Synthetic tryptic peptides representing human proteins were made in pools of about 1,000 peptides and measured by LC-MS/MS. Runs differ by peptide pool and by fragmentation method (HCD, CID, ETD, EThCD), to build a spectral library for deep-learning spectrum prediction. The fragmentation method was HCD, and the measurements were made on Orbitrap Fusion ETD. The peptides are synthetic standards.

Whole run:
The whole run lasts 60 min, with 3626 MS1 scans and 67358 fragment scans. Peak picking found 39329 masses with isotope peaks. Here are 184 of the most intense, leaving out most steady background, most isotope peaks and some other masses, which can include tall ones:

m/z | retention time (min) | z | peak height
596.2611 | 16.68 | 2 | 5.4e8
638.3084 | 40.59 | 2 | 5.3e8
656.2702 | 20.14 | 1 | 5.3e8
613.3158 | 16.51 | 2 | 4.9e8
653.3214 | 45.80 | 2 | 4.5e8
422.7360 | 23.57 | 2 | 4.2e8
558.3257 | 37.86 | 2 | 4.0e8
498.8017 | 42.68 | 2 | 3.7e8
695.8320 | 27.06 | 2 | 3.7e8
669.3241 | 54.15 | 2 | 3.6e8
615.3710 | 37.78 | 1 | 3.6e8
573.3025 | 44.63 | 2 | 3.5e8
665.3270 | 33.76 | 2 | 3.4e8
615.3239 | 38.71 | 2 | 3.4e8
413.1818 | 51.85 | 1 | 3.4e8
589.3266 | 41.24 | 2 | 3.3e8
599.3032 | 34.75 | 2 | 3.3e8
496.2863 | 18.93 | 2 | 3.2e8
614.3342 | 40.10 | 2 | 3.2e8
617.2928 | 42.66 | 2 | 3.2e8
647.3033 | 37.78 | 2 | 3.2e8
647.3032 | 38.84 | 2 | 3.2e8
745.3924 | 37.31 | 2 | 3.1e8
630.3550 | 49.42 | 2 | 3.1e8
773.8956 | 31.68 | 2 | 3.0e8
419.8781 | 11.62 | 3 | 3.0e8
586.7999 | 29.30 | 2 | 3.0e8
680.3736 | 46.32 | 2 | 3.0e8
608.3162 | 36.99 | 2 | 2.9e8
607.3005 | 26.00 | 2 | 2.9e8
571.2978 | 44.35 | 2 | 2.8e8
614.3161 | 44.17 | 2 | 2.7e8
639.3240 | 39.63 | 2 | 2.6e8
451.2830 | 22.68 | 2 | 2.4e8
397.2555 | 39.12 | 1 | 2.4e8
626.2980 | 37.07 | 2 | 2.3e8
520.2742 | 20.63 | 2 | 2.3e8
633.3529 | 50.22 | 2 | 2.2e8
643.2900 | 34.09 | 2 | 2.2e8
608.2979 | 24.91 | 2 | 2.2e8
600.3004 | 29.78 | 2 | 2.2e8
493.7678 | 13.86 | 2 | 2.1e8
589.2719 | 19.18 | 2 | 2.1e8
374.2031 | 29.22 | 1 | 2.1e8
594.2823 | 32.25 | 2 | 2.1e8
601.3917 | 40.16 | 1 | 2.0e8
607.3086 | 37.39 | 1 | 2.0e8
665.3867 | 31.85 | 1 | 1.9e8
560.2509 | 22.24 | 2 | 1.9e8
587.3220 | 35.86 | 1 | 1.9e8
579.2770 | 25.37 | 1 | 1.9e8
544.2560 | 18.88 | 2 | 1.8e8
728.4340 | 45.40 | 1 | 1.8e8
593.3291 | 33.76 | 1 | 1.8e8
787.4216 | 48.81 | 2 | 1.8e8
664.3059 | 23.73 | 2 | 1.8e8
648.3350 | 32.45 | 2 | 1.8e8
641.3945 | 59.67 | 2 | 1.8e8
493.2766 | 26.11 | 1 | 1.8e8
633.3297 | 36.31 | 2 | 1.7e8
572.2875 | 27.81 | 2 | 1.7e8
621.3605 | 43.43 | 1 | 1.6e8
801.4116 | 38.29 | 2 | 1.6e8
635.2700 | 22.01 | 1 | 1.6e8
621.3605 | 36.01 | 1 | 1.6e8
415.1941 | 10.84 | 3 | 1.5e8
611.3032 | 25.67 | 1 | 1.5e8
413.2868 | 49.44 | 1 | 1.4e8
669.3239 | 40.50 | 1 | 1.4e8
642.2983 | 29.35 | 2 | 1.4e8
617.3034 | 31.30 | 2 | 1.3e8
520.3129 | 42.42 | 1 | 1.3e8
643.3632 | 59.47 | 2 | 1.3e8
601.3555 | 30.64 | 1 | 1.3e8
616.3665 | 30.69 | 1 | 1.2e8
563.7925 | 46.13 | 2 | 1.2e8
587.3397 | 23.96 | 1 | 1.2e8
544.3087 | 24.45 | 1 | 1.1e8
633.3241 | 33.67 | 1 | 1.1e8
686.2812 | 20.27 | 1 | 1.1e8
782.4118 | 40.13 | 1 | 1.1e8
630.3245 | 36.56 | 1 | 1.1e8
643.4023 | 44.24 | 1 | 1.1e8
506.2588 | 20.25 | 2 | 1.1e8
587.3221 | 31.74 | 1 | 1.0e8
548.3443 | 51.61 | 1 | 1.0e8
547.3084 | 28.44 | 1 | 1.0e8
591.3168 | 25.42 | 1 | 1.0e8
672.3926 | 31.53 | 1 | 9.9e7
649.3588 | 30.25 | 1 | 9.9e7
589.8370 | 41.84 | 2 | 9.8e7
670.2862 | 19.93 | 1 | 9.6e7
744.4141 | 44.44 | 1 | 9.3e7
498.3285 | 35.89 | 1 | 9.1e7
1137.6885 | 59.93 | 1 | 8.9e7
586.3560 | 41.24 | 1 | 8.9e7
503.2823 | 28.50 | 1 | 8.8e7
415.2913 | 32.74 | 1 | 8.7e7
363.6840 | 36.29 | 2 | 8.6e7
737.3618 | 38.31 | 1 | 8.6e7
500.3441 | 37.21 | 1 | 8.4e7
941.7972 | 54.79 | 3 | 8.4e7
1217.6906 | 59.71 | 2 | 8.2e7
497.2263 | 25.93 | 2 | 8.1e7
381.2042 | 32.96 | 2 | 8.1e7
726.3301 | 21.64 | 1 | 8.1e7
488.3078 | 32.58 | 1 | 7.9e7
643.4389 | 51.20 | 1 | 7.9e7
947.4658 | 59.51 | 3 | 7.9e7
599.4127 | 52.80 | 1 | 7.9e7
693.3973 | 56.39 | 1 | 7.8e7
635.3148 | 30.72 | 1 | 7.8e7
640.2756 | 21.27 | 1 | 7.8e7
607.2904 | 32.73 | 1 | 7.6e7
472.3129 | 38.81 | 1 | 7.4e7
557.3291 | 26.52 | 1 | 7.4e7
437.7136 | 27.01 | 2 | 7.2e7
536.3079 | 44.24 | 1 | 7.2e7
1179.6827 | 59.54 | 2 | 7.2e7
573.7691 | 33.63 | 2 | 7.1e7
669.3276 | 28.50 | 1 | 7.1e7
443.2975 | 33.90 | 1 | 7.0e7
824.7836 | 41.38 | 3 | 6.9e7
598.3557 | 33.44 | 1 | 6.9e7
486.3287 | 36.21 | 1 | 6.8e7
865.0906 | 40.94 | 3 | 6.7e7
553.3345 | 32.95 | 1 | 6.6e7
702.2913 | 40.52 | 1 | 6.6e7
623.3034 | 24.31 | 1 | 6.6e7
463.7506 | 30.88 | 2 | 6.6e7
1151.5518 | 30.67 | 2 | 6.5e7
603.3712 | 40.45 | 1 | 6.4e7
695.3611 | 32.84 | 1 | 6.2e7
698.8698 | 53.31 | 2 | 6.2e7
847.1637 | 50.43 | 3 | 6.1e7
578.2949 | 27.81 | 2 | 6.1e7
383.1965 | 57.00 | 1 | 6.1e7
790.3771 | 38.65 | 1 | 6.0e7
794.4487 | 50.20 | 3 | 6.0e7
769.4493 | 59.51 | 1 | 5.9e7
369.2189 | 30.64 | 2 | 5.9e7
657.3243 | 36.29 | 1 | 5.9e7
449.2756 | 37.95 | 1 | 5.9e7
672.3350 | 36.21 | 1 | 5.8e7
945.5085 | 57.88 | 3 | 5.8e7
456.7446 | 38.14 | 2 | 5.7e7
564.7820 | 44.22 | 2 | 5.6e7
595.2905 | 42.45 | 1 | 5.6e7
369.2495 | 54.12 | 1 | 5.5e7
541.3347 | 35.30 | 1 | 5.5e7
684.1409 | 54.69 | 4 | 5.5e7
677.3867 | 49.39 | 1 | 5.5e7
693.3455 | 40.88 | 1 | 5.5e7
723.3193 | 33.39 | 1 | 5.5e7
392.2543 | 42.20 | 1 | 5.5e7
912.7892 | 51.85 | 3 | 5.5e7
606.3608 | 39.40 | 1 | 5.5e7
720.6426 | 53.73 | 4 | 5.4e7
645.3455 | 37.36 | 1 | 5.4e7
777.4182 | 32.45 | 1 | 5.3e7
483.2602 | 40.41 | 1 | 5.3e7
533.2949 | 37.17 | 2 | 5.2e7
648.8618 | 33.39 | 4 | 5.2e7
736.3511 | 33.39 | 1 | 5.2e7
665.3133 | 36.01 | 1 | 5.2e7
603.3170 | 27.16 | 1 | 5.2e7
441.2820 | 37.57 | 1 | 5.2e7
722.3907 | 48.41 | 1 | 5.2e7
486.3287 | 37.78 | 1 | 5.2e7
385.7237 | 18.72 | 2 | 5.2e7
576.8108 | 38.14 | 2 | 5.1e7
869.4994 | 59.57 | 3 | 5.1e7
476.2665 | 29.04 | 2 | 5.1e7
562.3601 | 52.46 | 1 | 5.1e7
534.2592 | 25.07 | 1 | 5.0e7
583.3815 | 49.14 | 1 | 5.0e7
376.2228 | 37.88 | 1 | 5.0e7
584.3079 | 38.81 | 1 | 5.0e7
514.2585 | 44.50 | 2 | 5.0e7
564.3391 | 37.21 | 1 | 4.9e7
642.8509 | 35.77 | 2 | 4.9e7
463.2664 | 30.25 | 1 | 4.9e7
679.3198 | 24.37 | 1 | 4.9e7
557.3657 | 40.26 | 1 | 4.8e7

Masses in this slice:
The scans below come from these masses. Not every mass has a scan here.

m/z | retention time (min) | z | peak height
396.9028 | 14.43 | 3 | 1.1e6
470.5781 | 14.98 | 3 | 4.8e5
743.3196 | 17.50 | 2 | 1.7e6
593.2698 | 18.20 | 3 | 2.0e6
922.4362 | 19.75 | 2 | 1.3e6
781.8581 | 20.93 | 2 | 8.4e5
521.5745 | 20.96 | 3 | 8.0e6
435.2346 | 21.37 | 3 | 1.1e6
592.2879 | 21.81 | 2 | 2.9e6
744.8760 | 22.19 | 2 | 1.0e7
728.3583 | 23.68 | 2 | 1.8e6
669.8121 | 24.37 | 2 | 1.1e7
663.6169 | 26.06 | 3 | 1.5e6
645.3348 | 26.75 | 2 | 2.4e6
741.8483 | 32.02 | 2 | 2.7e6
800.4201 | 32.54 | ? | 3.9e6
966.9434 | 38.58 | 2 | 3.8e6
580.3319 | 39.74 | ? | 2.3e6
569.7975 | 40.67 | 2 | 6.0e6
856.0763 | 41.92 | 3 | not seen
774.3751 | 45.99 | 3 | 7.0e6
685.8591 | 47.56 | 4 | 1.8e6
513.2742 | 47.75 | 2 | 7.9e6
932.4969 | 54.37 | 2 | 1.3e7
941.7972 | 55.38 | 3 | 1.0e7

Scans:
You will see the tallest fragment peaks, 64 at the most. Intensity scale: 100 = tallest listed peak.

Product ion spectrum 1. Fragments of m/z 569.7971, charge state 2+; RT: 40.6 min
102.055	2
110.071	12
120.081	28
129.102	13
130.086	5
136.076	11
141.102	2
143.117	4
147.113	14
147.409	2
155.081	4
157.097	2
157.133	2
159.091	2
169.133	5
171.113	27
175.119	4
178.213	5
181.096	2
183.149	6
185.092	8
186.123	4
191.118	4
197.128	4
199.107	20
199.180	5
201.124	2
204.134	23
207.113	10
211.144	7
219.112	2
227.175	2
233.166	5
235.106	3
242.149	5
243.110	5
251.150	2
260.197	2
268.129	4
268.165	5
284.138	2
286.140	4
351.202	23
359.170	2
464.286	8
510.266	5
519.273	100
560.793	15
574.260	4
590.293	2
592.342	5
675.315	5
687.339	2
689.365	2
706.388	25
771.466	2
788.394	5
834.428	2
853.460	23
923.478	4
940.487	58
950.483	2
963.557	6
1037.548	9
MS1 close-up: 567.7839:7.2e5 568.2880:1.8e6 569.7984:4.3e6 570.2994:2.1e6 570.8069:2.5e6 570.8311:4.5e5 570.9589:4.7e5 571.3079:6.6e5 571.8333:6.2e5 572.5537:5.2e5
Call: TPSFNQLFGK (near certain)
Assigned peaks: 147.113: y1+; 204.134: y2+; 351.202: y3+; 464.286: y4+; 592.342: y5+; 706.388: y6+; 853.460: y7+; 940.487: y8+; 1037.548: y9+; 519.273: y9++; 199.107: b2+; 286.140: b3+; 675.315: b6+; 788.394: b7+; 129.102: y1-H2O+; 130.086: y1-NH3+; 186.123: y2-H2O+; 689.365: y6-NH3+; 510.266: y9-H2O++; 181.096: b2-H2O+; 268.129: b3-H2O+; 171.113: a2+; 560.793: p-H2O++; 157.097: int PS-CO; 185.092: int PS; 207.113: int SF-CO; 235.106: int SF; 242.149: int QL; 243.110: int NQ; 574.260: int PSFNQ; 687.339: int PSFNQL; 120.081: imm. F

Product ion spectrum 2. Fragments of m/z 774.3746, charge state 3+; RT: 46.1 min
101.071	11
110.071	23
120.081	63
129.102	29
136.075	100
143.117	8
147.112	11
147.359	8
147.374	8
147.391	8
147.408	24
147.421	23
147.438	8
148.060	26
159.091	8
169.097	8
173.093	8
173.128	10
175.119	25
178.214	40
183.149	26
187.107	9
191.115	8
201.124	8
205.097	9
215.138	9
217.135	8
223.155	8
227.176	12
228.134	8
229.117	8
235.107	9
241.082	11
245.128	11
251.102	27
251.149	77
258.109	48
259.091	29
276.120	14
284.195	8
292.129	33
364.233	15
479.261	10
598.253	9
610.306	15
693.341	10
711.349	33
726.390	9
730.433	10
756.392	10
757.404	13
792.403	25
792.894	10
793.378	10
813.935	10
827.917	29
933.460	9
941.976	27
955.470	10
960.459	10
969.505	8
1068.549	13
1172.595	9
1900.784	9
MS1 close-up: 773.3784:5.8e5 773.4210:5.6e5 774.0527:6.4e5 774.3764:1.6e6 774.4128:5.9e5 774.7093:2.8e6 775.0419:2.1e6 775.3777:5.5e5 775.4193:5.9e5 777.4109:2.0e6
Call: LHIDMTPFLKESGNALDYQE (near certain)
Assigned peaks: 148.060: y1+; 276.120: y2+; 251.149: b2+; 364.233: b3+; 479.261: b4+; 610.306: b5+; 711.349: b6+; 955.470: b8+; 1068.549: b9+; 792.403: b14++; 827.917: b15++; 941.976: b17++; 258.109: y2-H2O+; 259.091: y2-NH3+; 693.341: b6-H2O+; 933.460: b17-NH3++; 223.155: a2+; 201.124: int ID-CO; 217.135: int PF-CO; 229.117: int ID; 245.128: int PF; 292.129: int YQ; 101.071: imm. Q; 110.071: imm. H; 120.081: imm. F; 136.075: imm. Y; 792.894: b14++ isotope

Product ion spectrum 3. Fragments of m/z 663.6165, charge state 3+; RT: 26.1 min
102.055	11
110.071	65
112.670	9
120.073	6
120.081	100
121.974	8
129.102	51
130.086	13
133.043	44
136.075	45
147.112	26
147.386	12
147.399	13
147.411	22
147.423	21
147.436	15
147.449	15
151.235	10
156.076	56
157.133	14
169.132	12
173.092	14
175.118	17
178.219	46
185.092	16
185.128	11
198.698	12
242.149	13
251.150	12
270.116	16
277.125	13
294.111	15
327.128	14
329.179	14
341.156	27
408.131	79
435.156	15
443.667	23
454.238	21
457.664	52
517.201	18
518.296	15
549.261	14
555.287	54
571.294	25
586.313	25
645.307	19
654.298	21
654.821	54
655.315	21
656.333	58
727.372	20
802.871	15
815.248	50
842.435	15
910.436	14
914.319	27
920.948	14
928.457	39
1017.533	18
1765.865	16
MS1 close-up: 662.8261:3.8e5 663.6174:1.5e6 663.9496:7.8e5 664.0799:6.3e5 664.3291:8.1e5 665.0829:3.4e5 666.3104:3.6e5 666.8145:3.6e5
Call: C(cam)NDC(cam)HQVFSNATTIANH (near certain)
Assigned peaks: 156.076: y1+; 270.116: y2+; 341.156: y3+; 454.238: y4+; 555.287: y5+; 656.333: y6+; 727.372: y7+; 815.248: b6+; 408.131: b6++; 914.319: b7+; 457.664: b7++; 910.436: y9-H2O+; 133.043: a1+; 157.133: int IA-CO; 173.092: int AT; 185.128: int IA; 110.071: imm. H; 120.081: imm. F

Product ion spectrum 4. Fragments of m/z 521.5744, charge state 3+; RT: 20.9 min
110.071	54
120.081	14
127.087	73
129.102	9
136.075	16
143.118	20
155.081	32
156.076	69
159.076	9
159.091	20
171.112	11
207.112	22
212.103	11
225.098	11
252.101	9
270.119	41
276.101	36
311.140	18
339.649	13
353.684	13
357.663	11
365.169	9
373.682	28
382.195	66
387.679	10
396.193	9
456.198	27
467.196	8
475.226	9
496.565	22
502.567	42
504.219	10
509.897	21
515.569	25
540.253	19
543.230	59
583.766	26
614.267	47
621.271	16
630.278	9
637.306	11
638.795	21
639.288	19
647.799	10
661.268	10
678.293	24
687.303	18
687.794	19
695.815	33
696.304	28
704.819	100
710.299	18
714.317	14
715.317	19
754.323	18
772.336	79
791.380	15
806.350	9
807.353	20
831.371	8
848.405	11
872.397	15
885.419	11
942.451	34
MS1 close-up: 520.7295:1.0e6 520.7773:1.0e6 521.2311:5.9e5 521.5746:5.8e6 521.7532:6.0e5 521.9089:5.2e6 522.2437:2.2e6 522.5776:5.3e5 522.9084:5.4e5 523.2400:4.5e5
Call: GPNQSHGIGTASWNH (near certain)
Assigned peaks: 156.076: y1+; 270.119: y2+; 456.198: y3+; 543.230: y4+; 614.267: y5+; 715.317: y6+; 772.336: y7+; 885.419: y8+; 540.253: y10++; 583.766: y11++; 647.799: y12++; 704.819: y13++; 502.567: y14+++; 155.081: b2+; 621.271: b6+; 311.140: b6++; 678.293: b7+; 339.649: b7++; 791.380: b8+; 396.193: b8++; 848.405: b9+; 475.226: b10++; 754.323: y7-H2O+; 639.288: y12-NH3++; 696.304: y13-NH3++; 252.101: b3-NH3+; 661.268: b7-NH3+; 387.679: b8-NH3++; 831.371: b9-NH3+; 695.815: b14-NH3++; 127.087: a2+; 515.569: p-H2O+++; 143.118: int GI-CO; 159.076: int GT; 171.112: int GI; 212.103: int PN; 225.098: int SH; 467.196: int NQSH; 110.071: imm. H; 159.091: imm. W

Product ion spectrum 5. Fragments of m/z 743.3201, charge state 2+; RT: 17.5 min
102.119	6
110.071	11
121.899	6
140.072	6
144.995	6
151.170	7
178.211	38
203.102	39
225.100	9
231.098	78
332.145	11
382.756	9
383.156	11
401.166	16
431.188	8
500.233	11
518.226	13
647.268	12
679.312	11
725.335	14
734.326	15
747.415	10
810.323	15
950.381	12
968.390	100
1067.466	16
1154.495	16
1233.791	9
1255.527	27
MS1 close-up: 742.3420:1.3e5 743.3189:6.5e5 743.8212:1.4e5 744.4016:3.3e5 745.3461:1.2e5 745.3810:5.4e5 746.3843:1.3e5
Call: TETSVGTYESHSTS (near certain)
Assigned peaks: 431.188: y4+; 647.268: y6+; 810.323: y7+; 1067.466: y10+; 1154.495: y11+; 1255.527: y12+; 231.098: b2+; 332.145: b3+; 401.166: b4-H2O+; 500.233: b5-H2O+; 203.102: a2+; 734.326: p-H2O++; 225.100: int SH; 110.071: imm. H

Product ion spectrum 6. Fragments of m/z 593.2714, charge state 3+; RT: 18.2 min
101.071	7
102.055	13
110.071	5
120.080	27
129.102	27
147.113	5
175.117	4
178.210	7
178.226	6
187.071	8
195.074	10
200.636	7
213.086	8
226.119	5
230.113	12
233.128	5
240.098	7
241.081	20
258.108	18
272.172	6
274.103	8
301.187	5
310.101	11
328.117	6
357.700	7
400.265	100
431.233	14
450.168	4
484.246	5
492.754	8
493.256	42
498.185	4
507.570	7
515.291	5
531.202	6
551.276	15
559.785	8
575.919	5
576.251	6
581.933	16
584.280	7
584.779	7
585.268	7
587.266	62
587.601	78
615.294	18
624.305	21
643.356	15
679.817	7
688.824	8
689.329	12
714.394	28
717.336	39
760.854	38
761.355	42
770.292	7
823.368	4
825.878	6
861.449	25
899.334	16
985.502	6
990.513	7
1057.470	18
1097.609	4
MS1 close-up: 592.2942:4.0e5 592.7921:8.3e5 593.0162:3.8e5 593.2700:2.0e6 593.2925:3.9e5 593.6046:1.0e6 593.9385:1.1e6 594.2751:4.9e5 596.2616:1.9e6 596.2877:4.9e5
Call: QESGEEQEFAQDPRK (near certain)
Assigned peaks: 147.113: y1+; 400.265: y3+; 200.636: y3++; 515.291: y4+; 643.356: y5+; 714.394: y6+; 357.700: y6++; 861.449: y7+; 431.233: y7++; 990.513: y8+; 559.785: y9++; 624.305: y10++; 688.824: y11++; 717.336: y12++; 760.854: y13++; 507.570: y13+++; 258.108: b2+; 531.202: b5+; 129.102: y1-H2O+; 551.276: y9-NH3++; 615.294: y10-H2O++; 679.817: y11-H2O++; 240.098: b2-H2O+; 241.081: b2-NH3+; 328.117: b3-NH3+; 770.292: b7-H2O+; 899.334: b8-H2O+; 101.071: a1+; 230.113: a2+; 587.266: p-H2O+++; 587.601: p-NH3+++; 187.071: int GE; 213.086: int DP; 274.103: int ESG; 102.055: imm. E; 120.080: imm. F; 689.329: y11++ isotope; 761.355: y13++ isotope

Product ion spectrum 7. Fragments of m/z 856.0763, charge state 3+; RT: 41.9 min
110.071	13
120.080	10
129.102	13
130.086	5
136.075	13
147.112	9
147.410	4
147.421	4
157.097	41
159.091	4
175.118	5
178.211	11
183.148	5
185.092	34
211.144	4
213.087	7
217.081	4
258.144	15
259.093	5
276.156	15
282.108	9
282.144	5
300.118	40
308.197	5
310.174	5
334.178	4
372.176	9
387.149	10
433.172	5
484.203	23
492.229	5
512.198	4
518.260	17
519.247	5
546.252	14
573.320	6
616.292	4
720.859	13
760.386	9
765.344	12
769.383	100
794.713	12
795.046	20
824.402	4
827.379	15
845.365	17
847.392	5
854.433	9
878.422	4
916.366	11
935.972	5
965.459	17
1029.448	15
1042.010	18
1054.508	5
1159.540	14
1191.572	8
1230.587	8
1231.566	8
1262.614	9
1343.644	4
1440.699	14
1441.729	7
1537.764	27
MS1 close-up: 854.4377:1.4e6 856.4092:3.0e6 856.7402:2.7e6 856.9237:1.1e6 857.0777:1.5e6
Call: PSPSDPDYGLPPLAGHSLSWTDEK (near certain)
Assigned peaks: 147.112: y1+; 276.156: y2+; 492.229: y4+; 765.344: y6+; 878.422: y7+; 965.459: y8+; 1159.540: y10+; 1230.587: y11+; 1343.644: y12+; 1440.699: y13+; 720.859: y13++; 1537.764: y14+; 769.383: y14++; 854.433: y16++; 935.972: y17++; 1042.010: y19++; 1191.572: y22++; 794.713: y22+++; 185.092: b2+; 282.144: b3+; 484.203: b5+; 916.366: b9+; 1029.448: b10+; 129.102: y1-H2O+; 130.086: y1-NH3+; 258.144: y2-H2O+; 760.386: y14-H2O++; 157.097: a2+; 183.148: int LP-CO; 211.144: int LP; 213.087: int DP; 217.081: int TD; 282.108: int PSD-H2O; 300.118: int PSD; 308.197: int LPP; 334.178: int YGL; 387.149: int SPSD; 433.172: int PDYG; 512.198: int PSDPD; 546.252: int PDYGL; 573.320: int PPLAGH; 110.071: imm. H; 136.075: imm. Y; 159.091: imm. W; 795.046: y22+++ isotope

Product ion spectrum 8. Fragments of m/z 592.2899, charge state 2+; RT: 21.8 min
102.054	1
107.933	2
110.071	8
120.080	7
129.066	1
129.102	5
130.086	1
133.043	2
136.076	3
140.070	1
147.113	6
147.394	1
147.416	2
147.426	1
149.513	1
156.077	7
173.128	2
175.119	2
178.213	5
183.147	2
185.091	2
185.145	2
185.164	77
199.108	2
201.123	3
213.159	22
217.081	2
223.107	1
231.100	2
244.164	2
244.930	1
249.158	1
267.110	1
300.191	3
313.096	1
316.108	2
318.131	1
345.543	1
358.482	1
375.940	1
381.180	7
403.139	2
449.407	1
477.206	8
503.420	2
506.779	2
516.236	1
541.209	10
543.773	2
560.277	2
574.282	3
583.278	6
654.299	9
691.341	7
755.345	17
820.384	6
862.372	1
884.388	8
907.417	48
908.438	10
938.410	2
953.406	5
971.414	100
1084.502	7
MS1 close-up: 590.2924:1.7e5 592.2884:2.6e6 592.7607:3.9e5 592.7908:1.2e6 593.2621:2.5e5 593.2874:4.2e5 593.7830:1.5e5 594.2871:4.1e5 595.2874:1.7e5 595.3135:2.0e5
Call: VISETLC(cam)SM(ox)K (near certain)
Assigned peaks: 147.113: y1+; 381.180: y3+; 541.209: y4+; 654.299: y5+; 755.345: y6+; 884.388: y7+; 971.414: y8+; 1084.502: y9+; 213.159: b2+; 300.191: b3+; 129.102: y1-H2O+; 130.086: y1-NH3+; 691.341: y6-CH4SO+; 820.384: y7-CH4SO+; 907.417: y8-CH4SO+; 953.406: y8-H2O+; 477.206: y8-H2O++; 185.164: a2+; 583.278: p-H2O++; 173.128: int IS-CO; 201.123: int IS; 217.081: int SE; 231.100: int ET; 318.131: int SET; 102.054: imm. E; 133.043: imm. C(cam)

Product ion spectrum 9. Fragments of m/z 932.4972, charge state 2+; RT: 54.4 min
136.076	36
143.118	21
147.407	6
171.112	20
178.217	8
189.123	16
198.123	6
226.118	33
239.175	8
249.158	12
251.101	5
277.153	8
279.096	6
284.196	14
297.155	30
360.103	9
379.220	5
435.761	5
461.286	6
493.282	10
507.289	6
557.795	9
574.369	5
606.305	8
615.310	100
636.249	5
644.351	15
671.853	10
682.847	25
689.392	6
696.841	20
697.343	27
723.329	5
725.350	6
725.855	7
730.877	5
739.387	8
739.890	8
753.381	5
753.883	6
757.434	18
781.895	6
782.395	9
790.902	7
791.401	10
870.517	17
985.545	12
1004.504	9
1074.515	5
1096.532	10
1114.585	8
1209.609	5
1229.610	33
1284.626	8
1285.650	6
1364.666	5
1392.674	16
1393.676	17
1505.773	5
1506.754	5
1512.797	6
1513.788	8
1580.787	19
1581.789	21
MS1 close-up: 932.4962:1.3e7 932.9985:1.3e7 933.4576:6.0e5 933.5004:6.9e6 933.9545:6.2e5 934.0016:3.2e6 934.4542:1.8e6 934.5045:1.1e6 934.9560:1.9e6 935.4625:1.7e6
Call: GIIPQAPLHLLDEDYLG (very likely)
Assigned peaks: 189.123: y2+; 1074.515: y9+; 1284.626: y11+; 1580.787: y14+; 790.902: y14++; 171.112: b2+; 284.196: b3+; 1512.797: b14+; 781.895: y14-H2O++; 782.395: y14-NH3++; 143.118: a2+; 297.155: int PQA; 360.103: int DED; 461.286: int PLHL; 507.289: int PQAPL; 574.369: int PLHLL; 644.351: int PQAPLH; 689.392: int PLHLLD; 136.076: imm. Y; 791.401: y14++ isotope; 1285.650: y11+ isotope; 1513.788: b14+ isotope; 1581.789: y14+ isotope

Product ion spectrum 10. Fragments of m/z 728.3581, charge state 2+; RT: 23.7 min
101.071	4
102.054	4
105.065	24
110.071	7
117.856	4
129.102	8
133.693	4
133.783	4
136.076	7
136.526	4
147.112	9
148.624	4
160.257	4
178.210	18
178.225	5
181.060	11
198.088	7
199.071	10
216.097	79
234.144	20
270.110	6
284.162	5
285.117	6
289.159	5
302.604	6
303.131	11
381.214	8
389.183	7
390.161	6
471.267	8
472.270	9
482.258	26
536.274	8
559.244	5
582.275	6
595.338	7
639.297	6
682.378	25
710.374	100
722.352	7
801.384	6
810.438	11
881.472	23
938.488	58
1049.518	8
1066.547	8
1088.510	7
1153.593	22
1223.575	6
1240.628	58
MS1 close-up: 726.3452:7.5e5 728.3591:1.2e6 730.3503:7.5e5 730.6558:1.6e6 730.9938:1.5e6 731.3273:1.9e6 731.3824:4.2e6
Call: SQSSQGAQSLTFSK (near certain)
Assigned peaks: 147.112: y1+; 234.144: y2+; 381.214: y3+; 482.258: y4+; 595.338: y5+; 682.378: y6+; 810.438: y7+; 881.472: y8+; 938.488: y9+; 1066.547: y10+; 1153.593: y11+; 1240.628: y12+; 216.097: b2+; 303.131: b3+; 390.161: b4+; 129.102: y1-H2O+; 1049.518: y10-NH3+; 1223.575: y12-NH3+; 198.088: b2-H2O+; 199.071: b2-NH3+; 285.117: b3-H2O+; 101.071: imm. Q

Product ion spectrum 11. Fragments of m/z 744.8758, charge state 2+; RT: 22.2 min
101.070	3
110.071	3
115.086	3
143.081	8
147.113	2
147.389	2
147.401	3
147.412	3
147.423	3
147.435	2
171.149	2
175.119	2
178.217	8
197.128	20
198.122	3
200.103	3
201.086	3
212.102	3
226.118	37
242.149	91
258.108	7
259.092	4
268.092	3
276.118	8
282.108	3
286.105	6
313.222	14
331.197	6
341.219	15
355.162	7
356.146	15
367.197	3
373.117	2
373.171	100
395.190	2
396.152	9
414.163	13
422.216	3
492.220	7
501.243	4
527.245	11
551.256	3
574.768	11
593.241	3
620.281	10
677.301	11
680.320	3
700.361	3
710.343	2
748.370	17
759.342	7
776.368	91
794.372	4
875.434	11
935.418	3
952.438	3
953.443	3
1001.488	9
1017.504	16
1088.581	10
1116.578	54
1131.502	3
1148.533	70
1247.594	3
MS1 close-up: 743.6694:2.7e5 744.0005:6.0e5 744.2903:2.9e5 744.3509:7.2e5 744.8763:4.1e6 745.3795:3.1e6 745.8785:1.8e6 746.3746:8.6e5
Call: AAVVPQEHQGVPQE (near certain)
Assigned peaks: 276.118: y2+; 373.171: y3+; 794.372: y7+; 1148.533: y10+; 574.768: y10++; 1247.594: y11+; 143.081: b2+; 242.149: b3+; 341.219: b4+; 1017.504: b10+; 1116.578: b11+; 258.108: y2-H2O+; 259.092: y2-NH3+; 355.162: y3-H2O+; 356.146: y3-NH3+; 776.368: y7-H2O+; 1131.502: y10-NH3+; 115.086: a2+; 313.222: a4+; 1088.581: a11+; 197.128: int VP; 198.122: int PQ-CO; 226.118: int PQ; 422.216: int HQGV; 492.220: int PQEH; 620.281: int PQEHQ; 677.301: int PQEHQG; 101.070: imm. Q; 110.071: imm. H

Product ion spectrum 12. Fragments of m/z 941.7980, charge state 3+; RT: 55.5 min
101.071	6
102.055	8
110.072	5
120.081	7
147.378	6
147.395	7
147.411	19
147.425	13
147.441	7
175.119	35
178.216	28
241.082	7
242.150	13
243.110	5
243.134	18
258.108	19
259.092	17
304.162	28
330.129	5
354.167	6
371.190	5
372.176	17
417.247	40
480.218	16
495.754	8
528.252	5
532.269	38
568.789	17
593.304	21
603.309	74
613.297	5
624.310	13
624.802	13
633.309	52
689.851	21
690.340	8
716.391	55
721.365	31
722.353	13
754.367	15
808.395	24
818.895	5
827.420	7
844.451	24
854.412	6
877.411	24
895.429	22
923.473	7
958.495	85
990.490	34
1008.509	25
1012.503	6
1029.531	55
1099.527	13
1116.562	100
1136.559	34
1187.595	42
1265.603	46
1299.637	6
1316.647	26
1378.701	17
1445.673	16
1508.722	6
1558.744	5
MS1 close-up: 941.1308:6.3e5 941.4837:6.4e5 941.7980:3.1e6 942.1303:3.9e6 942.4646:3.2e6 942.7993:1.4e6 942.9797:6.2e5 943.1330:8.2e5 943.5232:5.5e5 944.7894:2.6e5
Call: DVQHLQSSLQELEEASANQIADLER (near certain)
Assigned peaks: 175.119: y1+; 304.162: y2+; 417.247: y3+; 532.269: y4+; 603.309: y5+; 716.391: y6+; 844.451: y7+; 958.495: y8+; 1029.531: y9+; 1116.562: y10+; 1187.595: y11+; 1316.647: y12+; 1445.673: y13+; 480.218: b4+; 593.304: b5+; 721.365: b6+; 808.395: b7+; 895.429: b8+; 1008.509: b9+; 1136.559: b10+; 568.789: b10++; 1265.603: b11+; 633.309: b11++; 1378.701: b12+; 689.851: b12++; 754.367: b13++; 818.895: b14++; 854.412: b15++; 827.420: y7-NH3+; 1012.503: y9-NH3+; 1099.527: y10-NH3+; 877.411: b8-H2O+; 495.754: b9-H2O++; 624.310: b11-H2O++; 624.802: b11-NH3++; 241.082: int EE-H2O; 242.150: int LQ; 243.110: int NQ; 243.134: int EL; 258.108: int QE; 259.092: int EE; 330.129: int EEA; 354.167: int ELE-H2O; 371.190: int LQE; 372.176: int ELE; 101.071: imm. Q; 102.055: imm. E; 110.072: imm. H

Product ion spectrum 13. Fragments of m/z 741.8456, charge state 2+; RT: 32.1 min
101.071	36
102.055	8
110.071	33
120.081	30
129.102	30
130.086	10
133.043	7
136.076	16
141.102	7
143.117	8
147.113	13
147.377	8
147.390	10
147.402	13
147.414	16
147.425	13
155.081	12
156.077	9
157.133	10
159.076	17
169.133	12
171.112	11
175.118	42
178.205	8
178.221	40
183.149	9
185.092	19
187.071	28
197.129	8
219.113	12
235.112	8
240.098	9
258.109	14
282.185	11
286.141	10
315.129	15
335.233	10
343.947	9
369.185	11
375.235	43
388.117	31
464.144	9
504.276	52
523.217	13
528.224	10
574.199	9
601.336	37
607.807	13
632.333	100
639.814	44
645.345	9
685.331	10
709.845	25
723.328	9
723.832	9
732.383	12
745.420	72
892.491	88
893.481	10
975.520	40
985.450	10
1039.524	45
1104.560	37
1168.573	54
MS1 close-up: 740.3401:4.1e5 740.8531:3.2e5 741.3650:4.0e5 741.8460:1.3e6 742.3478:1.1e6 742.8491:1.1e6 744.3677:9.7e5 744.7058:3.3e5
Call: GEQEM(ox)FLQETVR (near certain)
Assigned peaks: 175.118: y1+; 375.235: y3+; 504.276: y4+; 632.333: y5+; 745.420: y6+; 892.491: y7+; 1039.524: y8+; 1168.573: y9+; 187.071: b2+; 315.129: b3+; 975.520: y8-CH4SO+; 1104.560: y9-CH4SO+; 639.814: y10-H2O++; 159.076: a2+; 709.845: p-CH4SO++; 240.098: int EQ-H2O; 258.109: int EQ; 101.071: imm. Q; 102.055: imm. E; 120.081: imm. F; 893.481: y7+ isotope

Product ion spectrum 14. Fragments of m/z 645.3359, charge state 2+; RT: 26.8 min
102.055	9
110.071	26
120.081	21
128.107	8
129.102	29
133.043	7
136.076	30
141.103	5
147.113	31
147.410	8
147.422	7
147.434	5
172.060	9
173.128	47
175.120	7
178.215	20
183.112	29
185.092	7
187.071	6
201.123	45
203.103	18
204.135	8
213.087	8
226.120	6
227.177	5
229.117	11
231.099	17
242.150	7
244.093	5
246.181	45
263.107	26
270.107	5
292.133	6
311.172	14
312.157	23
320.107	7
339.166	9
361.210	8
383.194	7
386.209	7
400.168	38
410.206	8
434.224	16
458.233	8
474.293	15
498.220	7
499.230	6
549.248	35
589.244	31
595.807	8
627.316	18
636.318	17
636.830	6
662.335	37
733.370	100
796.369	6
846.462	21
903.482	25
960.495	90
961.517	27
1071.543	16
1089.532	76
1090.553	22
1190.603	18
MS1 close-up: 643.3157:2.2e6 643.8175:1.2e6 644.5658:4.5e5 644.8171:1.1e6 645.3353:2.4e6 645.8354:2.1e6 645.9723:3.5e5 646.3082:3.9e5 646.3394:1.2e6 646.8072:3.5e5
Call: VTEGGIALDETGK (near certain)
Assigned peaks: 147.113: y1+; 204.135: y2+; 434.224: y4+; 549.248: y5+; 662.335: y6+; 733.370: y7+; 846.462: y8+; 903.482: y9+; 960.495: y10+; 1089.532: y11+; 1190.603: y12+; 595.807: y12++; 201.123: b2+; 129.102: y1-H2O+; 1071.543: y11-H2O+; 183.112: b2-H2O+; 312.157: b3-H2O+; 173.128: a2+; 636.318: p-H2O++; 636.830: p-NH3++; 187.071: int EG; 203.103: int TE-CO; 213.087: int TE-H2O; 229.117: int LD; 231.099: int TE; 242.150: int GIA; 244.093: int EGG; 102.055: imm. E; 1090.553: y11+ isotope

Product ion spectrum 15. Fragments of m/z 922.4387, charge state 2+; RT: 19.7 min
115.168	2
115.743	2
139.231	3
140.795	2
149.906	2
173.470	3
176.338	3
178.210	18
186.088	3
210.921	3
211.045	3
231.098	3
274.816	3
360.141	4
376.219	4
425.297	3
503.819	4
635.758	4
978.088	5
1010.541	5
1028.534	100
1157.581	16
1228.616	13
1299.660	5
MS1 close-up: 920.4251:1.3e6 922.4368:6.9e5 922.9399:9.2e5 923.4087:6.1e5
Call: GQTEEAAEPGEQLQTQK (very likely)
Assigned peaks: 376.219: y3+; 1028.534: y9+; 1157.581: y10+; 1228.616: y11+; 1299.660: y12+; 186.088: b2+; 1010.541: y9-H2O+; 231.098: int TE; 360.141: int TEE

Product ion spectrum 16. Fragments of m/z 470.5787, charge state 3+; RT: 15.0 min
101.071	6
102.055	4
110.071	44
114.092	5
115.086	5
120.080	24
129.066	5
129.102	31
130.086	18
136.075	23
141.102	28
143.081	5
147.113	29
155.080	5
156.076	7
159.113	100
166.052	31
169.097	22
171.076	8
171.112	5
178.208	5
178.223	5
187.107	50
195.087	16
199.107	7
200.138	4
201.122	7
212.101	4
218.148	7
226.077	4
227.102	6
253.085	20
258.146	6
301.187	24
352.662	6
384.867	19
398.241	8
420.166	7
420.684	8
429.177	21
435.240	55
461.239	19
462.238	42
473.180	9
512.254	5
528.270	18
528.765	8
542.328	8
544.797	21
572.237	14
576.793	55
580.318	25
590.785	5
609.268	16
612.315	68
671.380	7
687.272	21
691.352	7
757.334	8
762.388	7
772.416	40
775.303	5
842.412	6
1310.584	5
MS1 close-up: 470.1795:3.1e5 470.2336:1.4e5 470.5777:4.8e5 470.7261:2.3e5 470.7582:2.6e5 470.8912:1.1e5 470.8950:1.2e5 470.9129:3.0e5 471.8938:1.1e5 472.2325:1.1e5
Call: SVAPSQHLQPM(ox)AK (near certain)
Assigned peaks: 147.113: y1+; 218.148: y2+; 462.238: y4+; 528.270: y9++; 576.793: y10++; 384.867: y10+++; 612.315: y11++; 187.107: b2+; 258.146: b3+; 129.102: y1-H2O+; 130.086: y1-NH3+; 200.138: y2-H2O+; 201.122: y2-NH3+; 301.187: y3-CH4SO+; 398.241: y4-CH4SO+; 544.797: y10-CH4SO++; 580.318: y11-CH4SO++; 169.097: b2-H2O+; 159.113: a2+; 171.112: int VA; 691.352: int PSQHLQ; 101.071: imm. Q; 110.071: imm. H; 528.765: y9++ isotope

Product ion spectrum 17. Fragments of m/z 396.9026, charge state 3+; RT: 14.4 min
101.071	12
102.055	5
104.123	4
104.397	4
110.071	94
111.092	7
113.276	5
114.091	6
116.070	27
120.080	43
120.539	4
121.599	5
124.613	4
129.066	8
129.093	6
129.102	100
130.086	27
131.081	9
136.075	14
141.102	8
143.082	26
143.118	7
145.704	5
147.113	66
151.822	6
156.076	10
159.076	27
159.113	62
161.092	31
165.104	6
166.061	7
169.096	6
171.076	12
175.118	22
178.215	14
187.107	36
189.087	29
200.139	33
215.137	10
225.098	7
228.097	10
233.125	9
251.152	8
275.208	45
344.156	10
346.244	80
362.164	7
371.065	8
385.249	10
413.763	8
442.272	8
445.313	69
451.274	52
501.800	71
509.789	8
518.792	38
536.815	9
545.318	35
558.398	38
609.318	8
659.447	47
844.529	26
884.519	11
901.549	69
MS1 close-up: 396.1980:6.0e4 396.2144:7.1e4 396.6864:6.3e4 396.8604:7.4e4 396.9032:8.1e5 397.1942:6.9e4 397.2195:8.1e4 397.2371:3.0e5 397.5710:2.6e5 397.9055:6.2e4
Call: VSTGGQTLVAKK (near certain)
Assigned peaks: 147.113: y1+; 275.208: y2+; 346.244: y3+; 445.313: y4+; 558.398: y5+; 659.447: y6+; 844.529: y8+; 901.549: y9+; 451.274: y9++; 501.800: y10++; 545.318: y11++; 187.107: b2+; 129.102: y1-H2O+; 130.086: y1-NH3+; 385.249: y7-H2O++; 413.763: y8-H2O++; 884.519: y9-NH3+; 442.272: y9-H2O++; 169.096: b2-H2O+; 159.113: a2+; 131.081: int TG-CO; 159.076: int TG; 161.092: int ST-CO; 171.076: int ST-H2O; 189.087: int ST; 200.139: int AK; 215.137: int TL; 344.156: int TGGQ; 101.071: imm. Q

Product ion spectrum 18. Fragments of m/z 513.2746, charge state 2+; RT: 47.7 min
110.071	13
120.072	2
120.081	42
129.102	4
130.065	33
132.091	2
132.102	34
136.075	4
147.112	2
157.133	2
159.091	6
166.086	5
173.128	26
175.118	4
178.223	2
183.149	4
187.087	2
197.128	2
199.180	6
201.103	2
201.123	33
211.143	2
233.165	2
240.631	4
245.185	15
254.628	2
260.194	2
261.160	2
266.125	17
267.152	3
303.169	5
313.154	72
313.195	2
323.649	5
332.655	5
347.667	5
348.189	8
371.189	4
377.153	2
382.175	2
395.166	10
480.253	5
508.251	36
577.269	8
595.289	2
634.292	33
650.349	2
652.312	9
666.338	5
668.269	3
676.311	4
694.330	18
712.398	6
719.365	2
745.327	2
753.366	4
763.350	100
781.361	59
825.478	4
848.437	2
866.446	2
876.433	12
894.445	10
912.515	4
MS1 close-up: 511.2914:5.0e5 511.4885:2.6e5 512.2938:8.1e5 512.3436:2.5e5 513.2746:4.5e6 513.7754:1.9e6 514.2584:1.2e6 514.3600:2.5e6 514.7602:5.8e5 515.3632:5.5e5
Call: HQEIWSIL (near certain)
Assigned peaks: 132.102: y1+; 245.185: y2+; 266.125: b2+; 395.166: b3+; 508.251: b4+; 254.628: b4++; 694.330: b5+; 347.667: b5++; 781.361: b6+; 894.445: b7+; 377.153: b3-H2O+; 763.350: b6-H2O+; 382.175: b6-H2O++; 876.433: b7-H2O+; 480.253: a4+; 666.338: a5+; 753.366: a6+; 866.446: a7+; 173.128: int SI-CO; 201.123: int SI; 371.189: int QEI; 110.071: imm. H; 159.091: imm. W

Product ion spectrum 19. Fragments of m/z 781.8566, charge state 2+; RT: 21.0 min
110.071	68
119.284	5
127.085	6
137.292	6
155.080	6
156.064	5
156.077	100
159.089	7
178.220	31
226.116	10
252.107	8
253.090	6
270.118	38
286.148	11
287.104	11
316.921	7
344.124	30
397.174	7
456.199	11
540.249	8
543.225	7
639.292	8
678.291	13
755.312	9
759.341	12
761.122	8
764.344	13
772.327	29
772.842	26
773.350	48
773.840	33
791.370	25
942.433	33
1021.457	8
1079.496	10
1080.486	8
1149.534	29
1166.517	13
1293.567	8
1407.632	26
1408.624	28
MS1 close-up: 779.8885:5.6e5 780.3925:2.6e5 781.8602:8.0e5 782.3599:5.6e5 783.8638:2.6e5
The same neutral mass as scan 4, in a different charge state and at about the same time. Shared peaks include that scan's b7+, b8+, y1+, y2+, y3+, y4+, y7+ and y10++.
Call: GPNQSHGIGTASWNH (near certain)
Assigned peaks: 156.077: y1+; 270.118: y2+; 456.199: y3+; 543.225: y4+; 772.327: y7+; 942.433: y9+; 1079.496: y10+; 540.249: y10++; 1166.517: y11+; 1408.624: y13+; 155.080: b2+; 397.174: b4+; 678.291: b7+; 791.370: b8+; 1293.567: b13+; 1407.632: b14+; 252.107: y2-H2O+; 253.090: y2-NH3+; 755.312: y7-NH3+; 639.292: y12-NH3++; 127.085: a2+; 772.842: p-H2O++; 773.350: p-NH3++; 110.071: imm. H; 159.089: imm. W; 773.840: p-NH3++ isotope; 1080.486: y10+ isotope

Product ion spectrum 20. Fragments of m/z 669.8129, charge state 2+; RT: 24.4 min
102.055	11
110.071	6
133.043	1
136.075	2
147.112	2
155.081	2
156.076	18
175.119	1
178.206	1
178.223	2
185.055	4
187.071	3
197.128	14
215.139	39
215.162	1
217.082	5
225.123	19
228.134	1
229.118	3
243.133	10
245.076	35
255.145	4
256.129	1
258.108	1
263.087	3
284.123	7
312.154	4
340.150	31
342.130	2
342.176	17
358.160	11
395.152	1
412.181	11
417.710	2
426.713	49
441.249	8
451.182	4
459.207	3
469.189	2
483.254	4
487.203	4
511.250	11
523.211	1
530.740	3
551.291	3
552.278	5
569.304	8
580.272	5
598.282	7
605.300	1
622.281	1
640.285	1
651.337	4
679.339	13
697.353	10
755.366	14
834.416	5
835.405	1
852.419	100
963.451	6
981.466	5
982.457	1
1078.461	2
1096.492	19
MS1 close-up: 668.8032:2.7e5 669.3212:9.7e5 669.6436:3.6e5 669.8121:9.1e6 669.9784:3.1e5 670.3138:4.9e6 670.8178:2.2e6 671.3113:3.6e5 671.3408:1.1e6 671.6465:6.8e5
Call: ELDEPGEQVSVH (near certain)
Assigned peaks: 156.076: y1+; 255.145: y2+; 342.176: y3+; 441.249: y4+; 569.304: y5+; 755.366: y7+; 852.419: y8+; 426.713: y8++; 981.466: y9+; 1096.492: y10+; 243.133: b2+; 358.160: b3+; 487.203: b4+; 551.291: y5-H2O+; 552.278: y5-NH3+; 834.416: y8-H2O+; 417.710: y8-H2O++; 963.451: y9-H2O+; 225.123: b2-H2O+; 340.150: b3-H2O+; 469.189: b4-H2O+; 102.055: a1+; 215.139: a2+; 459.207: a4+; 155.081: int PG; 187.071: int GE; 217.082: int DE-CO; 228.134: int QV; 229.118: int LD; 245.076: int DE; 258.108: int EQ; 284.123: int EPG; 342.130: int DEP; 412.181: int PGEQ; 511.250: int PGEQV; 598.282: int PGEQVS; 110.071: imm. H; 835.405: y8-H2O+ isotope; 982.457: y9+ isotope

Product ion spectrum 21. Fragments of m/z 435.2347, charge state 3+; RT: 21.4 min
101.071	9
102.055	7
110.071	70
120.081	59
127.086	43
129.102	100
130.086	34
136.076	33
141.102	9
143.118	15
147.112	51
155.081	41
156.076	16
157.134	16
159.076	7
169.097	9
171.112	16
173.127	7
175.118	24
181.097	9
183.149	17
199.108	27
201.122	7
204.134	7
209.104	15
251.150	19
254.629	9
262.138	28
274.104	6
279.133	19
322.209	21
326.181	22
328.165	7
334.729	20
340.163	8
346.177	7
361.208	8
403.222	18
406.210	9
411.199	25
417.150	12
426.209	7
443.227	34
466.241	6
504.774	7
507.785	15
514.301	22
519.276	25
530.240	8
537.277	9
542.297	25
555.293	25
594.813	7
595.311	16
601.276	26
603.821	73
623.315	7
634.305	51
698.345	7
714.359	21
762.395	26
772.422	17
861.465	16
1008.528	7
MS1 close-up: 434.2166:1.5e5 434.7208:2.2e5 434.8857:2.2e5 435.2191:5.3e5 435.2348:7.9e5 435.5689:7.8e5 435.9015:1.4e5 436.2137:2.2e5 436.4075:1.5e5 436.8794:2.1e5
Call: PPTFVKDSAVDK (near certain)
Assigned peaks: 147.112: y1+; 262.138: y2+; 361.208: y3+; 519.276: y5+; 634.305: y6+; 762.395: y7+; 861.465: y8+; 1008.528: y9+; 504.774: y9++; 555.293: y10++; 603.821: y11++; 443.227: b4+; 542.297: b5+; 129.102: y1-H2O+; 130.086: y1-NH3+; 594.813: y11-H2O++; 595.311: y11-NH3++; 514.301: a5+; 274.104: int DSA; 328.165: int PTF-H2O; 346.177: int PTF; 120.081: imm. F

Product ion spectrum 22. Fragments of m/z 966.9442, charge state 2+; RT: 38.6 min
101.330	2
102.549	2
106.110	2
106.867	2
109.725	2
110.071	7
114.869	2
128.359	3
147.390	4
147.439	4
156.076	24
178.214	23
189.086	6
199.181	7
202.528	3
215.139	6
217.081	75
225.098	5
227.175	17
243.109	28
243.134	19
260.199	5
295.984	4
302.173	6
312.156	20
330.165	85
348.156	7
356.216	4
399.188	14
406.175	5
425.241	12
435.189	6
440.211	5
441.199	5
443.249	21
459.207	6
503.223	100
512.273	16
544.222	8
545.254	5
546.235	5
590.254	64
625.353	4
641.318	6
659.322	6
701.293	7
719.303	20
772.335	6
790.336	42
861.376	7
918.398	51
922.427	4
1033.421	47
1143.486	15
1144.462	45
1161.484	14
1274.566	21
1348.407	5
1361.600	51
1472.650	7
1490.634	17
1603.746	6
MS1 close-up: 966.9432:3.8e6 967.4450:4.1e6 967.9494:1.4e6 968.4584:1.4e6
Call: SEILESLQDGAAESPYSH (near certain)
Assigned peaks: 156.076: y1+; 243.109: y2+; 406.175: y3+; 503.223: y4+; 590.254: y5+; 719.303: y6+; 790.336: y7+; 861.376: y8+; 918.398: y9+; 1033.421: y10+; 1161.484: y11+; 1274.566: y12+; 1361.600: y13+; 1490.634: y14+; 1603.746: y15+; 217.081: b2+; 330.165: b3+; 443.249: b4+; 659.322: b6+; 225.098: y2-H2O+; 701.293: y6-H2O+; 772.335: y7-H2O+; 1143.486: y11-H2O+; 1144.462: y11-NH3+; 1472.650: y14-H2O+; 312.156: b3-H2O+; 425.241: b4-H2O+; 641.318: b6-H2O+; 189.086: a2+; 302.173: a3+; 199.181: int IL-CO; 215.139: int EI-CO; 227.175: int IL; 243.134: int EI; 348.156: int SPY; 356.216: int EIL; 435.189: int SPYS; 110.071: imm. H

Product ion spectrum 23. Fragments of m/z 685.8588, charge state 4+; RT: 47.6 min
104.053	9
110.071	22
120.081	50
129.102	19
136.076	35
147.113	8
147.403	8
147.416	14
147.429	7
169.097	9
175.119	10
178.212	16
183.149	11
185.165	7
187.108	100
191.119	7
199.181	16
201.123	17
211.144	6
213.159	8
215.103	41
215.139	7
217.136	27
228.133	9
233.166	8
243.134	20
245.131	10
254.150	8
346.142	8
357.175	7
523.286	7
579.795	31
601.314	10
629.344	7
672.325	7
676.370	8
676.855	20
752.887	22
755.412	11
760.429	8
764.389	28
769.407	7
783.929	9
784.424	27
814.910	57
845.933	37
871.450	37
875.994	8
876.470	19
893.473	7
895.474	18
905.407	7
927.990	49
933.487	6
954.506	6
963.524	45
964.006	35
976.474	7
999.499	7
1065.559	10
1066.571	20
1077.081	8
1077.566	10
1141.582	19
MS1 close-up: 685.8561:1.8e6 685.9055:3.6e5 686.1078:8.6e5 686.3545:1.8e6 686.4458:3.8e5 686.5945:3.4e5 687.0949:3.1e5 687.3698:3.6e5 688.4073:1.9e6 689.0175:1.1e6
Call: DVMLENLALLTSLDVHHQKQHLGE (very likely)
Assigned peaks: 976.474: y8+; 764.389: y13++; 814.910: y14++; 871.450: y15++; 927.990: y16++; 963.524: y17++; 1077.081: y19++; 1141.582: y20++; 215.103: b2+; 346.142: b3+; 999.499: b9+; 954.506: y17-H2O++; 187.108: a2+; 201.123: int SL; 215.139: int LT; 217.136: int ML-CO; 228.133: int NL; 243.134: int LE; 245.131: int ML; 357.175: int LEN; 104.053: imm. M; 110.071: imm. H; 1077.566: y19++ isotope

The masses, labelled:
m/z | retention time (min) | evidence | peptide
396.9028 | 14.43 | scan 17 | VSTGGQTLVAKK
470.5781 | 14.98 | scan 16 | SVAPSQHLQPM(ox)AK
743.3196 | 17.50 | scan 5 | TETSVGTYESHSTS
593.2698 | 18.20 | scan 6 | QESGEEQEFAQDPRK
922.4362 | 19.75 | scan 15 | GQTEEAAEPGEQLQTQK
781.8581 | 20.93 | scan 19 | GPNQSHGIGTASWNH
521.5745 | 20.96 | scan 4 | GPNQSHGIGTASWNH
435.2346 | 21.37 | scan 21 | PPTFVKDSAVDK
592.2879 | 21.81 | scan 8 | VISETLC(cam)SM(ox)K
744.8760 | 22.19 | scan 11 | AAVVPQEHQGVPQE
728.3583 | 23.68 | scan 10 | SQSSQGAQSLTFSK
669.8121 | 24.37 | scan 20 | ELDEPGEQVSVH
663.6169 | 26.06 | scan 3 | C(cam)NDC(cam)HQVFSNATTIANH
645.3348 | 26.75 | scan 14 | VTEGGIALDETGK
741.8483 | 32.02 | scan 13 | GEQEM(ox)FLQETVR
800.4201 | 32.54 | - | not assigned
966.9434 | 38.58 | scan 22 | SEILESLQDGAAESPYSH
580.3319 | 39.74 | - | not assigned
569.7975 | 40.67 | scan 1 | TPSFNQLFGK
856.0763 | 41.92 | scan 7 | PSPSDPDYGLPPLAGHSLSWTDEK
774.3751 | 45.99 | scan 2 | LHIDMTPFLKESGNALDYQE
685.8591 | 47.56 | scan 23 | DVMLENLALLTSLDVHHQKQHLGE
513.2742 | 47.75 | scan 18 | HQEIWSIL
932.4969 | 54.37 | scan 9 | GIIPQAPLHLLDEDYLG
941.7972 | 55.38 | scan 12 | DVQHLQSSLQELEEASANQIADLER